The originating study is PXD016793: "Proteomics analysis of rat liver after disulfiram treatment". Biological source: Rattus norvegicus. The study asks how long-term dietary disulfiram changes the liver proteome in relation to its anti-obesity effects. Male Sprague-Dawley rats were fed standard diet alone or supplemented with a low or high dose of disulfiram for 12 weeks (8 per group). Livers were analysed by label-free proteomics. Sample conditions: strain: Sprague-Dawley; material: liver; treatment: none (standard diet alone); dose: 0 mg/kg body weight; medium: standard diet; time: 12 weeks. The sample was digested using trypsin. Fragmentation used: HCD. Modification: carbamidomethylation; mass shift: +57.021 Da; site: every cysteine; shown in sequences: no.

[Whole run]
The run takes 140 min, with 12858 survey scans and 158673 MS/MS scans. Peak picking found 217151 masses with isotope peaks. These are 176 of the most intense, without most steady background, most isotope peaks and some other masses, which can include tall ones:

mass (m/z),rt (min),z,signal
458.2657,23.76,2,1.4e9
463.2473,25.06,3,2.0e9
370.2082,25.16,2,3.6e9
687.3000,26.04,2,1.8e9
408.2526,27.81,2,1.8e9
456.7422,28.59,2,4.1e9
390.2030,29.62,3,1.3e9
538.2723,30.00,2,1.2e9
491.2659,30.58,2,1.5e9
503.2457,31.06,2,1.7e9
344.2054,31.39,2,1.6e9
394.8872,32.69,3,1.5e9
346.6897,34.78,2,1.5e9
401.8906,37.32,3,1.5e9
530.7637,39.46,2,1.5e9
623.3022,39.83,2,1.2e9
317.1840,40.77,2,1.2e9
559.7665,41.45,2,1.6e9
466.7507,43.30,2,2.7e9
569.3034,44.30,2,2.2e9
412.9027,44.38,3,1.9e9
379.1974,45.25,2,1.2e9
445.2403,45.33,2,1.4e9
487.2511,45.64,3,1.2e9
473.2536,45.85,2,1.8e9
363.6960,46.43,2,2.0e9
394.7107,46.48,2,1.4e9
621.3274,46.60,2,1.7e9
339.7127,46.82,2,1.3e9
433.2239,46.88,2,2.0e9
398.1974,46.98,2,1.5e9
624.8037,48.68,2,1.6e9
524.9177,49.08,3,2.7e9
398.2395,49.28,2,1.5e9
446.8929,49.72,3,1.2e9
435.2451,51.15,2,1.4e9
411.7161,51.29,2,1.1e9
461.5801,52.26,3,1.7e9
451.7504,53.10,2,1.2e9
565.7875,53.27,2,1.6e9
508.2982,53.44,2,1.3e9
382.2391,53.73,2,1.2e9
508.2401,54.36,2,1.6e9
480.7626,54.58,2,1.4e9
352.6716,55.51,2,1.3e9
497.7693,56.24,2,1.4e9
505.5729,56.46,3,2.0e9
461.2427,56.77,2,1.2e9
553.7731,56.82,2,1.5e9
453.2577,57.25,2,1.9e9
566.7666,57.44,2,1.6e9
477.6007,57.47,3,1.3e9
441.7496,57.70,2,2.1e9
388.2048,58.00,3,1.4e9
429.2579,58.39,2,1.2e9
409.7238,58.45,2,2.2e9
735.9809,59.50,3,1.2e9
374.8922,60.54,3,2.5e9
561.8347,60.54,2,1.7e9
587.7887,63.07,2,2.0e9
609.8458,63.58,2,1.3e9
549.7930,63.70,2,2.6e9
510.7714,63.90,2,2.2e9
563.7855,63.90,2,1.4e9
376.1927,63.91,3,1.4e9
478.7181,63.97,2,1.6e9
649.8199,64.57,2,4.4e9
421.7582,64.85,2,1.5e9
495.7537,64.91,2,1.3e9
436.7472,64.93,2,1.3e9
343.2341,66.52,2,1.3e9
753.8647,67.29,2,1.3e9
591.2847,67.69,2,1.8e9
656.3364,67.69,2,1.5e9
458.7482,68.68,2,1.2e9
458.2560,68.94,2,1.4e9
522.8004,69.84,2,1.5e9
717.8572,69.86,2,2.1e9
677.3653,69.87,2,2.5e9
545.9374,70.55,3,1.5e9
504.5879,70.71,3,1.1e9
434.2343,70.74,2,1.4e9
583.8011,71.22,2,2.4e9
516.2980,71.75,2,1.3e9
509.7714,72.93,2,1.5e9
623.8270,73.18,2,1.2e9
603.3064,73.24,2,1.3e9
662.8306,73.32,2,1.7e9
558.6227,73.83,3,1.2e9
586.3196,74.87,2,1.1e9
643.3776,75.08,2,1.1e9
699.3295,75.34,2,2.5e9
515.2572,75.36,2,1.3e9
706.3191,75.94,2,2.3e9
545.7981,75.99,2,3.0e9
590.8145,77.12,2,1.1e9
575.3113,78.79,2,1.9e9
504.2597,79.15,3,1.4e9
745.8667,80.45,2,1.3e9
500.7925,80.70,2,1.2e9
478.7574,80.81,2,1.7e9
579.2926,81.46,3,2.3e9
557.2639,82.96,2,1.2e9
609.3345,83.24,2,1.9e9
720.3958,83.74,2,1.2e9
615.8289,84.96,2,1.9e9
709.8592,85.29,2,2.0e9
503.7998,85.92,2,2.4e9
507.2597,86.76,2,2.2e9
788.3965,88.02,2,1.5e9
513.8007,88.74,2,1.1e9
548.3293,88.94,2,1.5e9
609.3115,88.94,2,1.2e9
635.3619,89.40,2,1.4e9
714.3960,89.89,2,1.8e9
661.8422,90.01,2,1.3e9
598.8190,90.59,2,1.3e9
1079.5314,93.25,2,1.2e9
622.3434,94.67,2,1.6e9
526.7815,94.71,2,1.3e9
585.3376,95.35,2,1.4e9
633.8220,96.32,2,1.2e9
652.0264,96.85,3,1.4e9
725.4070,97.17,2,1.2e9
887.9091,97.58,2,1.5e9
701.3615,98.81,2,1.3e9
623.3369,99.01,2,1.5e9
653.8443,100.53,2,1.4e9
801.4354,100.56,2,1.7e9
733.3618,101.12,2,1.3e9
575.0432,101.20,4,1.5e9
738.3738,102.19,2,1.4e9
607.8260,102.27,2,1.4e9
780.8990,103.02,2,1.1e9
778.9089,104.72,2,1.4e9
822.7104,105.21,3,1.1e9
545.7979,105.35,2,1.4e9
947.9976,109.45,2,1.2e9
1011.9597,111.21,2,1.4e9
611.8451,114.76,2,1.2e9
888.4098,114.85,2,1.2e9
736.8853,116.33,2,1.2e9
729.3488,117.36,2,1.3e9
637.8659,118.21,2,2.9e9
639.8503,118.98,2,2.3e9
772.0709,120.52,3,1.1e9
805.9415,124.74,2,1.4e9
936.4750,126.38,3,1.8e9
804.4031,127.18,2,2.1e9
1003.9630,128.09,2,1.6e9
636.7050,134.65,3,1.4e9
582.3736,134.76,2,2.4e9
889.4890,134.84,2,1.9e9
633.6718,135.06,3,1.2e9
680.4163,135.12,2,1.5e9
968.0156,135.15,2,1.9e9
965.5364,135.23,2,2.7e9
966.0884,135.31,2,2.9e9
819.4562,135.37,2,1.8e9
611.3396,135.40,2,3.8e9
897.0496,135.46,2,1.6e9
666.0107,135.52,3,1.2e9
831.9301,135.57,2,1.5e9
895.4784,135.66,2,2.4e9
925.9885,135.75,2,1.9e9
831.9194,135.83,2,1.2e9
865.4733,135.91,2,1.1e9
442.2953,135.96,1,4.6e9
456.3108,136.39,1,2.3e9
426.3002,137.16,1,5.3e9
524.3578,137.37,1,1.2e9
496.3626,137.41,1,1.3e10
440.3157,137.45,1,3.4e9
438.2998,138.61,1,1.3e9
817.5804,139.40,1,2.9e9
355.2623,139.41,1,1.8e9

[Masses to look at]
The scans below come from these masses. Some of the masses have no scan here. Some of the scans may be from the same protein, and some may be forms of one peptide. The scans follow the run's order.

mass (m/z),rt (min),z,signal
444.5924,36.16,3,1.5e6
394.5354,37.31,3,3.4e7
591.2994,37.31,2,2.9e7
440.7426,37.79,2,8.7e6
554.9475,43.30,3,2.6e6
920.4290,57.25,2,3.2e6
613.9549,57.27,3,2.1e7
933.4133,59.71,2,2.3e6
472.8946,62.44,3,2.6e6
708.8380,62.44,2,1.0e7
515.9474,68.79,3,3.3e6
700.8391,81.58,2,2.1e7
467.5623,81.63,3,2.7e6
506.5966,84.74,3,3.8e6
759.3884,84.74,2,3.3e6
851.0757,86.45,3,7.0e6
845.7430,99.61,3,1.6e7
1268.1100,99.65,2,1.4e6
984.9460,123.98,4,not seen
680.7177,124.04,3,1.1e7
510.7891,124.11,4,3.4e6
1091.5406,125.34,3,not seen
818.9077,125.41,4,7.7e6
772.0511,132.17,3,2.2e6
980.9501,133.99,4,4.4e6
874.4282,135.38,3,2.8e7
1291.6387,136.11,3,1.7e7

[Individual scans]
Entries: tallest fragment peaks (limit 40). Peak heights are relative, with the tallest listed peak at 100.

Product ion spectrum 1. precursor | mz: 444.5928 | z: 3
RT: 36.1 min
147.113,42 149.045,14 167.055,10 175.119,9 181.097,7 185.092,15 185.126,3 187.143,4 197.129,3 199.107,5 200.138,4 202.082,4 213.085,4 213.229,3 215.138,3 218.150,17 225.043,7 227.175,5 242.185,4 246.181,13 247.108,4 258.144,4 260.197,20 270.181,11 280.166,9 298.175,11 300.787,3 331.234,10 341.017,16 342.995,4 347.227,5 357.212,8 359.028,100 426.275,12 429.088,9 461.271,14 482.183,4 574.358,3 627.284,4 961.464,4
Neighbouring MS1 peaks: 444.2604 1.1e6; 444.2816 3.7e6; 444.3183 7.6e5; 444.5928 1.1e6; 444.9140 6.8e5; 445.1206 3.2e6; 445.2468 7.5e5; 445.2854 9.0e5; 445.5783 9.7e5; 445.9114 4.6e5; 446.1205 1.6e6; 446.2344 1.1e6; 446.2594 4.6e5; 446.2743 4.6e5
First choice: LKKEEEISNLK with an M+1 precursor 99%
From: Rho-associated protein kinase 1 (Rock1, Q63644)
Fragment assignments:
m/z 147.113: y1
m/z 242.185: b2
m/z 260.197: y2
m/z 357.212: y3-NH3
m/z 461.271: y4
m/z 574.358: y5

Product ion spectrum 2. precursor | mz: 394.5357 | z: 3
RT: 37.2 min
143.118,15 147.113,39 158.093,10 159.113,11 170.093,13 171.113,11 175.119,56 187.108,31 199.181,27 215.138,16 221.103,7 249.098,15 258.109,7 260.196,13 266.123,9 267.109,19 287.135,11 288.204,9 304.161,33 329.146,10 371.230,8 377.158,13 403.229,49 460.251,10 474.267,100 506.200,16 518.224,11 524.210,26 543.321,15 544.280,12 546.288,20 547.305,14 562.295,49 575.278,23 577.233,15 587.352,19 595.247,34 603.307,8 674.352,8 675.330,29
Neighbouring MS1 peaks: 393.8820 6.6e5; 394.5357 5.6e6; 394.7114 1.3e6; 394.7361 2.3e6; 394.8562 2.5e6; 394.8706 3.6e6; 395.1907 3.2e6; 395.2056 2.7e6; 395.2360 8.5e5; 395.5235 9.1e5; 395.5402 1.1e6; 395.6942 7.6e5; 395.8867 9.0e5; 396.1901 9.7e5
First choice: EHQEALAVER 99%
From: Lon protease homolog, mitochondrial (Lonp1, Q924S5)
Fragment assignments:
m/z 143.118: internal AV-CO
m/z 158.093: y1-NH3
m/z 171.113: internal AV
m/z 175.119: y1
m/z 249.098: b2-H2O
m/z 258.109: internal QE
m/z 266.123: internal HQ
m/z 267.109: b2
m/z 287.135: y2-NH3
m/z 304.161: y2
m/z 329.146: internal QEA
m/z 377.158: b3-H2O
m/z 403.229: y3
m/z 474.267: y4
m/z 506.200: b4-H2O
m/z 524.210: b4
m/z 577.233: b5-H2O
m/z 587.352: y5
m/z 595.247: b5

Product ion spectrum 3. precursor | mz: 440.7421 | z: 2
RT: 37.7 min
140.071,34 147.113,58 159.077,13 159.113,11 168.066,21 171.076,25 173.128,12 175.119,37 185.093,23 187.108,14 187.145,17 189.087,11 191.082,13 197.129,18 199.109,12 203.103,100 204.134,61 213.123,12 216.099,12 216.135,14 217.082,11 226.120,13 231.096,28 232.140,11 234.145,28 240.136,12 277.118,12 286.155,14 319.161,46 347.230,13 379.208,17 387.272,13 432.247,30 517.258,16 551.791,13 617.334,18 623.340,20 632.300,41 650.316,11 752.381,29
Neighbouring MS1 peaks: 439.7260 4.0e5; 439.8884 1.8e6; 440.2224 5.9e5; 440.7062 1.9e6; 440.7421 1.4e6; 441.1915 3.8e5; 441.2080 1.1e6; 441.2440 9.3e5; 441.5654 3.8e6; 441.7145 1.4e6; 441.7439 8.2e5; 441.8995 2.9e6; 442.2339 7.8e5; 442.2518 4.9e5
First choice: KEFELSK 85% or anything else 15%
From: Lon protease homolog, mitochondrial (Lonp1, Q924S5)
Fragment assignments:
m/z 147.113: y1
m/z 216.135: y2-H2O
m/z 234.145: y2
m/z 240.136: b2-H2O
m/z 347.230: y3
m/z 623.340: y5
m/z 752.381: y6

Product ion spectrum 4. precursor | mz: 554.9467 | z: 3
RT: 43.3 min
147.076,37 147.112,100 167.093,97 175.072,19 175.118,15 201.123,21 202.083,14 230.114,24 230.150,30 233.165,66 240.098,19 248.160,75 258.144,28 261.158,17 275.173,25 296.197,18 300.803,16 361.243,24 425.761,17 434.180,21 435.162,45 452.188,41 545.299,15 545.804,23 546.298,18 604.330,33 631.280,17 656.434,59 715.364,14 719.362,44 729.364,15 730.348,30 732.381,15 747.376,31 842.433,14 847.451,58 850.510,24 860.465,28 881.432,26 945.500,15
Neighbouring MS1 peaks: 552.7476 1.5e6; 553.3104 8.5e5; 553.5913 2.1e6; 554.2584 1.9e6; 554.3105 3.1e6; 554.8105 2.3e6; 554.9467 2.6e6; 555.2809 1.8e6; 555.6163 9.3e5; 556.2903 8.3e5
First choice: SSSNVDKNVQESLQK 90%
From: Rho-associated protein kinase 1 (Rock1, Q63644)
Fragment assignments:
m/z 147.076: a2
m/z 147.112: y1
m/z 175.072: b2
m/z 258.144: y2-NH3
m/z 275.173: y2
m/z 604.330: y5
m/z 715.364: y6-NH3
m/z 732.381: y6
m/z 945.500: y8

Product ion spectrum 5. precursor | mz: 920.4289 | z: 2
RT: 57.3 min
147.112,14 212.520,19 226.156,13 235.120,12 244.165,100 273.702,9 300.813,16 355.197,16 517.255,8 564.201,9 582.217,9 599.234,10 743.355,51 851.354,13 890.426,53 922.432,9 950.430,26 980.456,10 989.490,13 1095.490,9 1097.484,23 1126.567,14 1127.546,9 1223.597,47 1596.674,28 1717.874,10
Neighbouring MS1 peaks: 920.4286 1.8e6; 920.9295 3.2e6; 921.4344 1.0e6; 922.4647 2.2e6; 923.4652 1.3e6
First choice: GEGGTTNPHVFPEGSEPK 90%
From: Ubiquitin thioesterase OTUB1 (Otub1, B2RYG6)
Fragment assignments:
m/z 147.112: y1
m/z 226.156: y2-H2O
m/z 235.120: internal PH
m/z 244.165: y2
m/z 355.197: y3-H2O
m/z 517.255: y5
m/z 599.234: b7-H2O
m/z 743.355: y7
m/z 851.354: b9
m/z 890.426: y8
m/z 922.432: a10
m/z 950.430: b10
m/z 989.490: y9
m/z 1097.484: b11
m/z 1126.567: y10
m/z 1223.597: y11
m/z 1596.674: b16

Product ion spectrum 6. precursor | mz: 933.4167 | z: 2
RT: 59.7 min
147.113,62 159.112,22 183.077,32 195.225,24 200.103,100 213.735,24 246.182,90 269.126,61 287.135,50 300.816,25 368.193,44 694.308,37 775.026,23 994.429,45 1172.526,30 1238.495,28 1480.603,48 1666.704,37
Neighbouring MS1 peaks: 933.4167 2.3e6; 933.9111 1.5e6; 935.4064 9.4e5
First choice: AQSVLEEDHYGM[+15.9949]EDVK 99%
From: Lon protease homolog, mitochondrial (Lonp1, Q924S5)
Fragment assignments:
m/z 147.113: y1
m/z 183.077: b2-NH3
m/z 200.103: b2
m/z 246.182: y2
m/z 269.126: b3-H2O
m/z 287.135: b3
m/z 368.193: b4-H2O
m/z 694.308: y6
m/z 994.429: y8
m/z 1172.526: b10
m/z 1238.495: y10
m/z 1480.603: y12
m/z 1666.704: y14

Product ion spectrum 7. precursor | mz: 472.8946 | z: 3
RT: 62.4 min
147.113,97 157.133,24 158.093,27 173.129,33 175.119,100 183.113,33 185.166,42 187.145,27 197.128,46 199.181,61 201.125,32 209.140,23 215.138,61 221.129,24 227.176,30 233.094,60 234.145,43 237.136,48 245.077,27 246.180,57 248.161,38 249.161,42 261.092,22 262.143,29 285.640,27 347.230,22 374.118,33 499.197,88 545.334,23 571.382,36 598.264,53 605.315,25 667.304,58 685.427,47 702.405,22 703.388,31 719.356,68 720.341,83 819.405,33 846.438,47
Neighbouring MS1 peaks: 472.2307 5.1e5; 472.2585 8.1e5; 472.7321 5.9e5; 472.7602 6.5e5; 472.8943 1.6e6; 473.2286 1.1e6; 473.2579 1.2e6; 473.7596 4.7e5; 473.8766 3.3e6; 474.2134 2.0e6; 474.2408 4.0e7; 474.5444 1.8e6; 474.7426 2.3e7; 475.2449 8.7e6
First choice: HVM[+15.9949]DVVDEELSK 99%
From: Lon protease homolog, mitochondrial (Lonp1, Q924S5)
Fragment assignments:
m/z 147.113: y1
m/z 209.140: a2
m/z 234.145: y2
m/z 237.136: b2
m/z 347.230: y3
m/z 374.118: internal DEE
m/z 499.197: b4
m/z 598.264: b5
m/z 605.315: y5
m/z 720.341: y6
m/z 819.405: y7

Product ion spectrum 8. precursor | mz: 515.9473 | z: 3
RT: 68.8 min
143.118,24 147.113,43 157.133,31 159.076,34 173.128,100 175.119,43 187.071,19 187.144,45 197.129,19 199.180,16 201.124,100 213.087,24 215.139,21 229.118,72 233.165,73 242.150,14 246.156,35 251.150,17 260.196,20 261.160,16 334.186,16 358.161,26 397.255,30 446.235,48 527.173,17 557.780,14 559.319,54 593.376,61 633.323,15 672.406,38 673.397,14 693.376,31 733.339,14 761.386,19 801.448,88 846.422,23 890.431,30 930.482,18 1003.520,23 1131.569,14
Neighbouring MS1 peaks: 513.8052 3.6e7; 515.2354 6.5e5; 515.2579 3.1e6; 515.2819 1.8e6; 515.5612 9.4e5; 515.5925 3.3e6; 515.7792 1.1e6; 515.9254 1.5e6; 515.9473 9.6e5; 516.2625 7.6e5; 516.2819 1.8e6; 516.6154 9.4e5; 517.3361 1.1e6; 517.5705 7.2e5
First choice: SLTLQLEQESNKR 99%
From: Rho-associated protein kinase 1 (Rock1, Q63644)
Fragment assignments:
m/z 173.128: a2
m/z 175.119: y1
m/z 201.124: b2
m/z 557.780: y9-NH3^2
m/z 633.323: y5
m/z 761.386: y6
m/z 890.431: y7
m/z 1003.520: y8
m/z 1131.569: y9
Looks chimeric with: VEELLAEAR/2 at m/z 515.28, with b2 229.118, y2 246.156, b3 358.161, y4 446.235, y5 559.319, y6 672.406, y7 801.448, y8 930.482

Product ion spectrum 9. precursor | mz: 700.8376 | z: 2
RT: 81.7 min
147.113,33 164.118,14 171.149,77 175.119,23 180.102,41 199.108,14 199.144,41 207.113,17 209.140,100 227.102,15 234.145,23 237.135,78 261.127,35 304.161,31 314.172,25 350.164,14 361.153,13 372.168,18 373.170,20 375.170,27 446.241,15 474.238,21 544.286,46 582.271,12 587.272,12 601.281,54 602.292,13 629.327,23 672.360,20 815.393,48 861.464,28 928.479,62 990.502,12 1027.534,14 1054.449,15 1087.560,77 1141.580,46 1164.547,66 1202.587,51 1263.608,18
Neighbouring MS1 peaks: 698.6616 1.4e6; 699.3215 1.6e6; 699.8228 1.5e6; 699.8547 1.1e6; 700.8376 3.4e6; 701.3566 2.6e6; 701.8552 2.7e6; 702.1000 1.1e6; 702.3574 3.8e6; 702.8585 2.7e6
Against scan 7, this peptide measures about 16.00 Da lighter. Shared peaks include that scan's b2, y1 and y2. Moved by the same mass: scan 7's b5 to 582.271.
First choice: HVMDVVDEELSK 99%
From: Lon protease homolog, mitochondrial (Lonp1, Q924S5)
Fragment assignments:
m/z 147.113: y1
m/z 209.140: a2
m/z 234.145: y2
m/z 237.135: b2
m/z 314.172: internal DVV
m/z 350.164: b3-H2O
m/z 582.271: b5
m/z 1054.449: b9
m/z 1164.547: y10
m/z 1263.608: y11
Looks chimeric with: IM[+15.9949]NVIGEPIDER/2 at m/z 701.36, with y1 175.119, b2 261.127, y2 304.161, b3 375.170, b4 474.238, y5 629.327, y7 815.393, y8 928.479, y10 1141.580

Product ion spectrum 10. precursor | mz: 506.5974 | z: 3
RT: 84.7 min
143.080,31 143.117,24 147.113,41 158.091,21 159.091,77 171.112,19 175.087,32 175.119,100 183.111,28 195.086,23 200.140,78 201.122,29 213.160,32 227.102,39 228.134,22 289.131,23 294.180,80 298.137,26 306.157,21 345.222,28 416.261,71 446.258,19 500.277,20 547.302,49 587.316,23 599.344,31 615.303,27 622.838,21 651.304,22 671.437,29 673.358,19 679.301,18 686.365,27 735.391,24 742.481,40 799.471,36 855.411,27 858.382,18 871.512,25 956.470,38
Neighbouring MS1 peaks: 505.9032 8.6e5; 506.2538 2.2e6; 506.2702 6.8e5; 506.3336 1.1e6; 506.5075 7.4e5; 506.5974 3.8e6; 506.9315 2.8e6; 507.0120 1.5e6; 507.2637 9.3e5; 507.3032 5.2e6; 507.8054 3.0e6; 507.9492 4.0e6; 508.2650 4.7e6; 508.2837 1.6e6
First choice: GDTAVREELMAAVR 99%
From: 26S proteasome non-ATPase regulatory subunit 6 (Psmd6, Q6PCT9)
Fragment assignments:
m/z 158.091: y1-NH3
m/z 175.119: y1
m/z 345.222: y3
m/z 416.261: y4
m/z 547.302: y5
m/z 587.316: y10^2
m/z 622.838: y11^2
m/z 673.358: y12^2
m/z 858.382: b8

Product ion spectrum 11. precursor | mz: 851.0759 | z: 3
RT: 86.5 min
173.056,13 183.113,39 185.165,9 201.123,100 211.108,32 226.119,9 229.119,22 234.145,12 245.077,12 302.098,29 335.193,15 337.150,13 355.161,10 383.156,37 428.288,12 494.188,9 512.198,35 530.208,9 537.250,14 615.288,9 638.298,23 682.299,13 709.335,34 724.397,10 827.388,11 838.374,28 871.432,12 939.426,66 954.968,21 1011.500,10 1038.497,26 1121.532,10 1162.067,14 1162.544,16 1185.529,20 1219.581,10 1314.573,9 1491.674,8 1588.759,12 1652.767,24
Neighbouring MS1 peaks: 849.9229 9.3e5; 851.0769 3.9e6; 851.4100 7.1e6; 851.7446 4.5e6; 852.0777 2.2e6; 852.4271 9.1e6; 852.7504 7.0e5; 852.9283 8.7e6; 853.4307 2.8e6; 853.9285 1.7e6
First choice: EVGDELGAKPQLEM[+15.9949]VTEATSDTSK 99%
From: Lon protease homolog, mitochondrial (Lonp1, Q924S5)
Fragment assignments:
m/z 173.056: internal GD
m/z 201.123: a2
m/z 211.108: b2-H2O
m/z 226.119: internal PQ
m/z 229.119: b2
m/z 234.145: y2
m/z 245.077: internal DE
m/z 302.098: internal GDE
m/z 335.193: y3
m/z 383.156: b4-H2O
m/z 512.198: b5-H2O
m/z 530.208: b5
m/z 537.250: y5
m/z 638.298: y6
m/z 682.299: b7-H2O
m/z 709.335: y7
m/z 838.374: y8
m/z 939.426: y9
m/z 954.968: y18^2
m/z 1011.500: y19^2
m/z 1038.497: y10
m/z 1121.532: y11-CH4SO
m/z 1162.067: y22^2
m/z 1185.529: y11
m/z 1314.573: y12
m/z 1588.759: y15-CH4SO
m/z 1652.767: y15

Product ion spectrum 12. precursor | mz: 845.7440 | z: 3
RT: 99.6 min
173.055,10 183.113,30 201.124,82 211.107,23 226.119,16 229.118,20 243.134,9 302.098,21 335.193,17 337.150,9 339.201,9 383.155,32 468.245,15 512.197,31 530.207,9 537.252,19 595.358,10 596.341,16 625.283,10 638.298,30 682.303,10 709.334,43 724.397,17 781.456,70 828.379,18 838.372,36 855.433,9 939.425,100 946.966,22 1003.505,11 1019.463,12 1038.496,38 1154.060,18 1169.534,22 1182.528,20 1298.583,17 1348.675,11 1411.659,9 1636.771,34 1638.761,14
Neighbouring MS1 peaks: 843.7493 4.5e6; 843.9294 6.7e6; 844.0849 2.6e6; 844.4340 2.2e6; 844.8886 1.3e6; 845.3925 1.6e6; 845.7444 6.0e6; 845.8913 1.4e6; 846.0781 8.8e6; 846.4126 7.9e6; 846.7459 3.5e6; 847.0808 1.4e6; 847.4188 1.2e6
Relative to scan 11, this peptide measures about 16.00 Da lighter. Recurring here: that scan's b5, y3, y5, y6, y7, y8, y9 and y10. Shifted by that mass, divided by the ion's charge: that scan's y11 to 1169.534, y12 to 1298.583, y15 to 1636.771, y18^2 to 946.966, y19^2 to 1003.505.
First choice: EVGDELGAKPQLEMVTEATSDTSK 99%
From: Lon protease homolog, mitochondrial (Lonp1, Q924S5)
Fragment assignments:
m/z 173.055: internal GD
m/z 201.124: a2
m/z 211.107: b2-H2O
m/z 226.119: internal PQ
m/z 229.118: b2
m/z 243.134: internal EL
m/z 302.098: internal GDE
m/z 335.193: y3
m/z 339.201: internal PQL
m/z 383.155: b4-H2O
m/z 468.245: internal PQLE
m/z 512.197: b5-H2O
m/z 530.207: b5
m/z 537.252: y5
m/z 625.283: b6-H2O
m/z 638.298: y6
m/z 682.303: b7-H2O
m/z 709.334: y7
m/z 838.372: y8
m/z 939.425: y9
m/z 946.966: y18^2
m/z 1003.505: y19^2
m/z 1038.496: y10
m/z 1154.060: y22^2
m/z 1169.534: y11
m/z 1298.583: y12
m/z 1348.675: b13-H2O
m/z 1411.659: y13
m/z 1636.771: y15

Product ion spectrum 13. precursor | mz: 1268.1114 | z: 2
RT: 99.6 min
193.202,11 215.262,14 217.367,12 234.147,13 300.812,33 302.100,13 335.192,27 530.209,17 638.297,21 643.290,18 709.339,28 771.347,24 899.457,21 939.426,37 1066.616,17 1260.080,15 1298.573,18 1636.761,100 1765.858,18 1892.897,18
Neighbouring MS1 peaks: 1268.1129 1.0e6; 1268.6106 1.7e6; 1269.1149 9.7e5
Same neutral mass as scan 12, in a different charge state and at about the same time. The peaks in common include scan 12's b5, y3, y6, y7, y9, y12 and y15.
First choice: EVGDELGAKPQLEMVTEATSDTSK 90%
From: Lon protease homolog, mitochondrial (Lonp1, Q924S5)
Fragment assignments:
m/z 234.147: y2
m/z 302.100: internal GDE
m/z 335.192: y3
m/z 530.209: b5
m/z 638.297: y6
m/z 643.290: b6
m/z 709.339: y7
m/z 771.347: b8
m/z 899.457: b9
m/z 939.426: y9
m/z 1298.573: y12
m/z 1636.761: y15
m/z 1892.897: y18

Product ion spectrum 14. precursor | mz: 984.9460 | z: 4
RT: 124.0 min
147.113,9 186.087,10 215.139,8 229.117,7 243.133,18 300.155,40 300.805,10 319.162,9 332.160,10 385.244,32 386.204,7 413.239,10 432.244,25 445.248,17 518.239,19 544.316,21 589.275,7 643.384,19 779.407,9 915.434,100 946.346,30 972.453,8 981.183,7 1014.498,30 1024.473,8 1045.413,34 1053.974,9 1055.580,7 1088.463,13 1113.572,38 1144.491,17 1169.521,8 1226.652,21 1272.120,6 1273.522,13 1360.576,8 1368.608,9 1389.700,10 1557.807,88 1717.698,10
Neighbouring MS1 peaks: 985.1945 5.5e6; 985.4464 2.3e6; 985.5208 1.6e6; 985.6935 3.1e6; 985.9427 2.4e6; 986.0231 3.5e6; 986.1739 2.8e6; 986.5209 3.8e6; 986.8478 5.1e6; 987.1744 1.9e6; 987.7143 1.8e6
First choice: RDDNNESDVVESLDEIYHTGTFAQIHEM[+15.9949]QDLGDK 90%
From: Lon protease homolog, mitochondrial (Lonp1, Q924S5)
Fragment assignments:
m/z 147.113: y1
m/z 319.162: y3
m/z 432.244: y4
m/z 946.346: b8
m/z 972.453: y17^2
m/z 1024.473: y9-CH4SO
m/z 1045.413: b9
m/z 1053.974: y18^2
m/z 1088.463: y9
m/z 1144.491: b10
m/z 1273.522: b11
m/z 1360.576: b12
m/z 1368.608: b24^2
m/z 1717.698: b15
Looks chimeric with: LEGIPAYIVVPQTAPNCK/2 at m/z 985.53, with b2 243.133, b3 300.155, b4 413.239, y4 518.239, y5 589.275, y8 915.434, y9 1014.498, y10 1113.572, y11 1226.652, y14 1557.807

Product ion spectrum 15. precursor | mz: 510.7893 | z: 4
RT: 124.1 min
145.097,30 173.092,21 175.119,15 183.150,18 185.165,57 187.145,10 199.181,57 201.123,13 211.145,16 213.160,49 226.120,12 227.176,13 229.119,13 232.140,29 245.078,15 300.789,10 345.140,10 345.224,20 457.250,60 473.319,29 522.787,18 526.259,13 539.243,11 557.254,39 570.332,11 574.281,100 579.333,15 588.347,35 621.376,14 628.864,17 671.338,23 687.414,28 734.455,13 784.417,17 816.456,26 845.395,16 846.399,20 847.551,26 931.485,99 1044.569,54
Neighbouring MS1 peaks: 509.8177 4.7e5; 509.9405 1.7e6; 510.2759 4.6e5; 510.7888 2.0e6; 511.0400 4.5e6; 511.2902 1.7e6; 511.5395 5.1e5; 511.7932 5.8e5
First choice: TKTENPLVLIDEVDKIGR 99%
From: Lon protease homolog, mitochondrial (Lonp1, Q924S5)
Fragment assignments:
m/z 175.119: y1
m/z 183.150: internal PL-CO
m/z 185.165: internal LV-CO
m/z 199.181: internal LI-CO
m/z 201.123: internal ID-CO
m/z 211.145: internal PL
m/z 213.160: internal LV
m/z 227.176: internal LI
m/z 229.119: internal ID
m/z 232.140: y2
m/z 245.078: internal DE
m/z 345.140: internal TEN
m/z 345.224: y3
m/z 473.319: y4
m/z 522.787: y9^2
m/z 557.254: b5-NH3
m/z 570.332: y5-H2O
m/z 574.281: b5
m/z 579.333: y10^2
m/z 588.347: y5
m/z 628.864: y11^2
m/z 671.338: b6
m/z 687.414: y6
m/z 784.417: b7
m/z 816.456: y7
m/z 931.485: y8
m/z 1044.569: y9

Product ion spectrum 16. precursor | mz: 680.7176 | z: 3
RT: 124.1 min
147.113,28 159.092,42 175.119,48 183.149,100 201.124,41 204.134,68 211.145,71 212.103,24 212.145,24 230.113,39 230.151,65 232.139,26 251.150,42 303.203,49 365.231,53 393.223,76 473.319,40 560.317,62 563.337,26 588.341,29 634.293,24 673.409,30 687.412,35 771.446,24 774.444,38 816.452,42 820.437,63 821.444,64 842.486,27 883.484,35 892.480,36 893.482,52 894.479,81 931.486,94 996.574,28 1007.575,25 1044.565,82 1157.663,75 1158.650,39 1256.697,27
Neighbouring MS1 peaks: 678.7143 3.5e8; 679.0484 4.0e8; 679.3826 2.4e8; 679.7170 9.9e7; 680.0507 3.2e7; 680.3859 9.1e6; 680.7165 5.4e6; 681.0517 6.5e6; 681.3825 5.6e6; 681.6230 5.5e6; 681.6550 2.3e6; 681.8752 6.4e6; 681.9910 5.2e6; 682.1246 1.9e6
Same neutral mass as scan 15, at another charge and at about the same time. Shared peaks include that scan's y1, y2, y4, y5, y6, y7, y8 and y9.
First choice: TKTENPLVLIDEVDKIGR 99%
From: Lon protease homolog, mitochondrial (Lonp1, Q924S5)
Fragment assignments:
m/z 175.119: y1
m/z 230.151: b2
m/z 232.139: y2
m/z 303.203: a3
m/z 473.319: y4
m/z 588.341: y5
m/z 687.412: y6
m/z 816.452: y7
m/z 883.484: b8
m/z 931.486: y8
m/z 996.574: b9
m/z 1044.565: y9
m/z 1157.663: y10
m/z 1256.697: y11

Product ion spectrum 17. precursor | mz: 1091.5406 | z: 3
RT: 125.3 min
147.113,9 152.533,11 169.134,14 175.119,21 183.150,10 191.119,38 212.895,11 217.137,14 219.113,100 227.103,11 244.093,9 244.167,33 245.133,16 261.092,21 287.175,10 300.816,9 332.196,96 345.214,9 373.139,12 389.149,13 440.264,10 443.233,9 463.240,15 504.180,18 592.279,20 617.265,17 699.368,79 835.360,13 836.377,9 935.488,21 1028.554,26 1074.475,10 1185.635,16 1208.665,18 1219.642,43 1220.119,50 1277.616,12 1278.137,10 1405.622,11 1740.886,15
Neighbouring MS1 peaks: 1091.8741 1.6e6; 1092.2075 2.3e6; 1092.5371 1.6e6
First choice: AFLMEQDPENDFLVTSHIHLHVPEGATPK 90%
From: Lon protease homolog, mitochondrial (Lonp1, Q924S5)
Fragment assignments:
m/z 147.113: y1
m/z 191.119: a2
m/z 217.137: internal LM-CO
m/z 219.113: b2
m/z 227.103: internal PE
m/z 244.093: internal QD
m/z 244.167: y2
m/z 245.133: internal LM
m/z 261.092: internal ME
m/z 332.196: b3
m/z 345.214: y3
m/z 373.139: internal EQD
m/z 389.149: internal MEQ
m/z 463.240: b4
m/z 504.180: internal MEQD
m/z 592.279: b5
m/z 699.368: y7
m/z 835.360: b7
m/z 935.488: y9
m/z 1185.635: y11
m/z 1219.642: y22^2

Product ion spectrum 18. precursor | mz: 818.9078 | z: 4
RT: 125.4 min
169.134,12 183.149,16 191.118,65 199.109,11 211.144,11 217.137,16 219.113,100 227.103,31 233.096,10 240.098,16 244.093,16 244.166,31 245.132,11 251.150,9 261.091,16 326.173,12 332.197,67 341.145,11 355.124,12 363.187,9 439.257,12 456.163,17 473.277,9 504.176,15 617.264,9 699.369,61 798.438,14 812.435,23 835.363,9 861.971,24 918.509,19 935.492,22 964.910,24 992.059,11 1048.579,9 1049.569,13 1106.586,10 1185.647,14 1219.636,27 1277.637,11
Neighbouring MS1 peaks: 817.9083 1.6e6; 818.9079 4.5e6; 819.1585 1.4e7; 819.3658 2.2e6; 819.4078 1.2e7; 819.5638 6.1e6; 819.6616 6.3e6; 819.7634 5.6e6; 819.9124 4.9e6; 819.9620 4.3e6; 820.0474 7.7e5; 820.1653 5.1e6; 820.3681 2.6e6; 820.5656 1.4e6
The same neutral mass as scan 17, at another charge and at about the same time. Shared peaks include scan 17's b2, b3, b7, y2, y7, y9, y11 and y22^2.
First choice: AFLMEQDPENDFLVTSHIHLHVPEGATPK 99%
From: Lon protease homolog, mitochondrial (Lonp1, Q924S5)
Fragment assignments:
m/z 191.118: a2
m/z 199.109: internal TP
m/z 217.137: internal LM-CO
m/z 219.113: b2
m/z 227.103: internal PE
m/z 233.096: internal ME-CO
m/z 244.093: internal QD
m/z 244.166: y2
m/z 245.132: internal LM
m/z 251.150: internal HI
m/z 261.091: internal ME
m/z 326.173: internal VPE
m/z 332.197: b3
m/z 341.145: internal QDP
m/z 473.277: y5
m/z 504.176: internal MEQD
m/z 699.369: y7
m/z 798.438: y8
m/z 812.435: y15^2
m/z 835.363: b7
m/z 861.971: y16^2
m/z 918.509: y17^2
m/z 935.492: y9
m/z 992.059: y18^2
m/z 1048.579: y10
m/z 1049.569: y19^2
m/z 1106.586: y20^2
m/z 1185.647: y11
m/z 1219.636: y22^2

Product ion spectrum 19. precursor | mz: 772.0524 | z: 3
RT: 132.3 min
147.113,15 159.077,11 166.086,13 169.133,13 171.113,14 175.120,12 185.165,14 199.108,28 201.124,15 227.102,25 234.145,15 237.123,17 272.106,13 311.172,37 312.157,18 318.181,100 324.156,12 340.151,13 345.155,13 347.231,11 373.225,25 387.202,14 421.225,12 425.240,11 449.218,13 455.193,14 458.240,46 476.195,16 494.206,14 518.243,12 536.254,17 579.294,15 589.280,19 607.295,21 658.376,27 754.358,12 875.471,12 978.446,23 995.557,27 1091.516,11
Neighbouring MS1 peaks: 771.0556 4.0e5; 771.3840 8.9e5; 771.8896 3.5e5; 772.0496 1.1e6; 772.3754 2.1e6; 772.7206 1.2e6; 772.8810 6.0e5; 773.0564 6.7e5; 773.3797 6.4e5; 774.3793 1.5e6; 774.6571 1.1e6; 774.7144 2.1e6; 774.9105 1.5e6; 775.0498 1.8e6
First choice: PEQNANFLDHYLDVPVDLSK 70% or anything else 30%
From: Lon protease homolog, mitochondrial (Lonp1, Q924S5), if the peptide is right
Fragment assignments:
m/z 147.113: y1
m/z 199.108: a2
m/z 227.102: b2
m/z 234.145: y2
m/z 347.231: y3
m/z 658.376: y6

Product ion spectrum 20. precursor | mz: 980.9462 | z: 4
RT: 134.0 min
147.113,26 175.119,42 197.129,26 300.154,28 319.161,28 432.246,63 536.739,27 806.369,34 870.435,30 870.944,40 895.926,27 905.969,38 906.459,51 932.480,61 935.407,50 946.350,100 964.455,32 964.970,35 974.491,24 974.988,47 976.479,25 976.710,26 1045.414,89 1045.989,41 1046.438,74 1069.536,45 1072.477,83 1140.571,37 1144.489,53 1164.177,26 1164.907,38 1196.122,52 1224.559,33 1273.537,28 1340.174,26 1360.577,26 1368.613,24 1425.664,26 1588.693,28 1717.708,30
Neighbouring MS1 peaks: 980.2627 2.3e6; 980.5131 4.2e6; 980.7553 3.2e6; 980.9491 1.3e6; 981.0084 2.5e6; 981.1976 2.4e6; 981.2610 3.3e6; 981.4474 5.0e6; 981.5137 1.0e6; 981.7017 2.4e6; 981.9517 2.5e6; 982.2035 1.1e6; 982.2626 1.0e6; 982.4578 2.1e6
Against scan 14, this peptide measures about 16.00 Da lighter. Shared peaks include that scan's b10, b11, b12, b15, b24^2, y1, y3 and y4. Shifted by that mass, divided by the ion's charge: that scan's y9 to 1072.477, y17^2 to 964.455, y18^2 to 1045.989.
First choice: RDDNNESDVVESLDEIYHTGTFAQIHEMQDLGDK 99%
From: Lon protease homolog, mitochondrial (Lonp1, Q924S5)
Fragment assignments:
m/z 147.113: y1
m/z 319.161: y3
m/z 432.246: y4
m/z 536.739: y9^2
m/z 806.369: y7
m/z 895.926: y16^2
m/z 935.407: y8
m/z 946.350: b8
m/z 964.455: y17^2
m/z 1045.414: b9
m/z 1045.989: y18^2
m/z 1072.477: y9
m/z 1144.489: b10
m/z 1224.559: y21^2
m/z 1273.537: b11
m/z 1360.577: b12
m/z 1368.613: b24^2
m/z 1588.693: b14
m/z 1717.708: b15
Looks chimeric with: DAIKPNLM[+15.9949]QTLEGTPVFVHAGPFANIAHGNSSIIADR/4 at m/z 980.25, with y1 175.119, b3 300.154, y9 932.480, y10 1069.536, y11 1140.571

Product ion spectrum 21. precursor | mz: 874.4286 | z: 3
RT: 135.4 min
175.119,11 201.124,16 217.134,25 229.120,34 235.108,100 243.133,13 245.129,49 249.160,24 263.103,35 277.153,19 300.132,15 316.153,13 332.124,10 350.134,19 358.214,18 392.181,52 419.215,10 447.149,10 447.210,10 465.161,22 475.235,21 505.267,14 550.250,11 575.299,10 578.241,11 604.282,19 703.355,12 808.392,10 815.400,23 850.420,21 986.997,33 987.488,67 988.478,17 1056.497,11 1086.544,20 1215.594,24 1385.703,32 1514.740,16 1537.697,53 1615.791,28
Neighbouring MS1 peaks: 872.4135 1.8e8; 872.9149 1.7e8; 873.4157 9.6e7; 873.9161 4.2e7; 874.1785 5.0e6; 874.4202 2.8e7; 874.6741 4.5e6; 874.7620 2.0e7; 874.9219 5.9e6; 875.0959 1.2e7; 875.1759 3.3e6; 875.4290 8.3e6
First choice: DFSDLAPFITEGLEVHFVEHYR 99%
From: Lon protease homolog, mitochondrial (Lonp1, Q924S5)
Fragment assignments:
m/z 175.119: y1
m/z 201.124: internal DL-CO
m/z 217.134: internal PF-CO
m/z 229.120: internal DL
m/z 235.108: a2
m/z 243.133: internal LE
m/z 245.129: internal PF
m/z 263.103: b2
m/z 316.153: internal SDL
m/z 332.124: b3-H2O
m/z 350.134: b3
m/z 358.214: internal PFI
m/z 447.149: b4-H2O
m/z 465.161: b4
m/z 475.235: y3
m/z 550.250: a5
m/z 578.241: b5
m/z 604.282: y4
m/z 703.355: y5
m/z 808.392: y13^2
m/z 850.420: y6
m/z 986.997: y16^2
m/z 987.488: y7
m/z 988.478: b9-H2O
m/z 1086.544: y8
m/z 1215.594: y9
m/z 1385.703: y11
m/z 1514.740: y12
m/z 1615.791: y13

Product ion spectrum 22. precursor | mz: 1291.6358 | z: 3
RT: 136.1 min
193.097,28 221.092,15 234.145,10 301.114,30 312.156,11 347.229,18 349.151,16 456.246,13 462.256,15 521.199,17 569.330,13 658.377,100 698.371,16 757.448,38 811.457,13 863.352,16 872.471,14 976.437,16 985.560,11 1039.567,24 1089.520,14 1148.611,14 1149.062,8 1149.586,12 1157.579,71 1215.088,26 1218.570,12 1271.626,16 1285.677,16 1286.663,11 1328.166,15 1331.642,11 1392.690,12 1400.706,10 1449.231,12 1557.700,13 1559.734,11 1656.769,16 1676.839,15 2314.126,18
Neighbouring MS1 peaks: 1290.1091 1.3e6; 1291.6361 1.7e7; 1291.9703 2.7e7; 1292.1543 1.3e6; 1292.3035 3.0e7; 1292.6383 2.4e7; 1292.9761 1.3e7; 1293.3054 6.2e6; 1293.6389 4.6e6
First choice: GYQGDPSSALLELLDPEQNANFLDHYLDVPVDLSK 99%
From: Lon protease homolog, mitochondrial (Lonp1, Q924S5)
Fragment assignments:
m/z 193.097: a2
m/z 221.092: b2
m/z 234.145: y2
m/z 301.114: internal QGD
m/z 312.156: internal DVP
m/z 347.229: y3
m/z 349.151: b3
m/z 456.246: internal PSSAL
m/z 462.256: y4
m/z 521.199: b5
m/z 569.330: internal PSSALL
m/z 658.377: y6
m/z 757.448: y7
m/z 863.352: b9
m/z 872.471: y8
m/z 976.437: b10
m/z 985.560: y9
m/z 1089.520: b11
m/z 1148.611: y10
m/z 1149.062: y20-NH3^2
m/z 1157.579: y20^2
m/z 1215.088: y21^2
m/z 1218.570: b12
m/z 1271.626: y22^2
m/z 1285.677: y11
m/z 1328.166: y23^2
m/z 1331.642: b13
m/z 1392.690: y24^2
m/z 1400.706: y12
m/z 1449.231: y25^2
m/z 1676.839: y30^2
m/z 2314.126: y20

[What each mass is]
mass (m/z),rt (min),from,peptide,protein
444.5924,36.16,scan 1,LKKEEEISNLK with an M+1 precursor,Rock1
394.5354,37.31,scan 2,EHQEALAVER,Lonp1
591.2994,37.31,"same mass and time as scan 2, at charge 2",EHQEALAVER,Lonp1
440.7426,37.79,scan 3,KEFELSK,Lonp1
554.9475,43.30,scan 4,SSSNVDKNVQESLQK,Rock1
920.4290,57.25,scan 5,GEGGTTNPHVFPEGSEPK,Otub1
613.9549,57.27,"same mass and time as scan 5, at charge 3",GEGGTTNPHVFPEGSEPK,Otub1
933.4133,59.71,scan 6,AQSVLEEDHYGM[+15.9949]EDVK,Lonp1
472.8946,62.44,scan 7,HVM[+15.9949]DVVDEELSK,Lonp1
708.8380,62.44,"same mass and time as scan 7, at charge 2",HVM[+15.9949]DVVDEELSK,Lonp1
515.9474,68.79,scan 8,SLTLQLEQESNKR,Rock1
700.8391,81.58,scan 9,HVMDVVDEELSK,Lonp1
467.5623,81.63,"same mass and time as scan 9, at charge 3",HVMDVVDEELSK,Lonp1
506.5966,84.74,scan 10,GDTAVREELMAAVR,Psmd6
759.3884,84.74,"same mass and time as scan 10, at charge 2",GDTAVREELMAAVR,Psmd6
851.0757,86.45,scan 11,EVGDELGAKPQLEM[+15.9949]VTEATSDTSK,Lonp1
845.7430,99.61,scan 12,EVGDELGAKPQLEMVTEATSDTSK,Lonp1
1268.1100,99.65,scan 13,EVGDELGAKPQLEMVTEATSDTSK,Lonp1
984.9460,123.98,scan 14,RDDNNESDVVESLDEIYHTGTFAQIHEM[+15.9949]QDLGDK,Lonp1
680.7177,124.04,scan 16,TKTENPLVLIDEVDKIGR,Lonp1
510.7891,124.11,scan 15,TKTENPLVLIDEVDKIGR,Lonp1
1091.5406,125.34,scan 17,AFLMEQDPENDFLVTSHIHLHVPEGATPK,Lonp1
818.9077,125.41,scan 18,AFLMEQDPENDFLVTSHIHLHVPEGATPK,Lonp1
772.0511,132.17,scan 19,PEQNANFLDHYLDVPVDLSK (uncertain),"Lonp1, if the peptide is right"
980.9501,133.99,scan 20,RDDNNESDVVESLDEIYHTGTFAQIHEMQDLGDK,Lonp1
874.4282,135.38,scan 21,DFSDLAPFITEGLEVHFVEHYR,Lonp1
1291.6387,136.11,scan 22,GYQGDPSSALLELLDPEQNANFLDHYLDVPVDLSK,Lonp1

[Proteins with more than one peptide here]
- Scans 1, 4 and 8: 3 peptides of Rho-associated protein kinase 1 (Rock1, Q63644). These scans cover residues 416-430, 771-783 and 975-985 of its 1369 residues.
- Scans 2, 3, 6, 7, 9, 11, 12, 13, 14, 15, 16, 17, 18, 20, 21 and 22: 10 peptides of Lon protease homolog, mitochondrial (Lonp1, Q924S5). These scans cover residues 158-191, 235-258, 358-364, 423-434, 473-488, 570-622, 813-841, 909-930 and 941-950 of its 950 residues. Scan 19 may belong here too.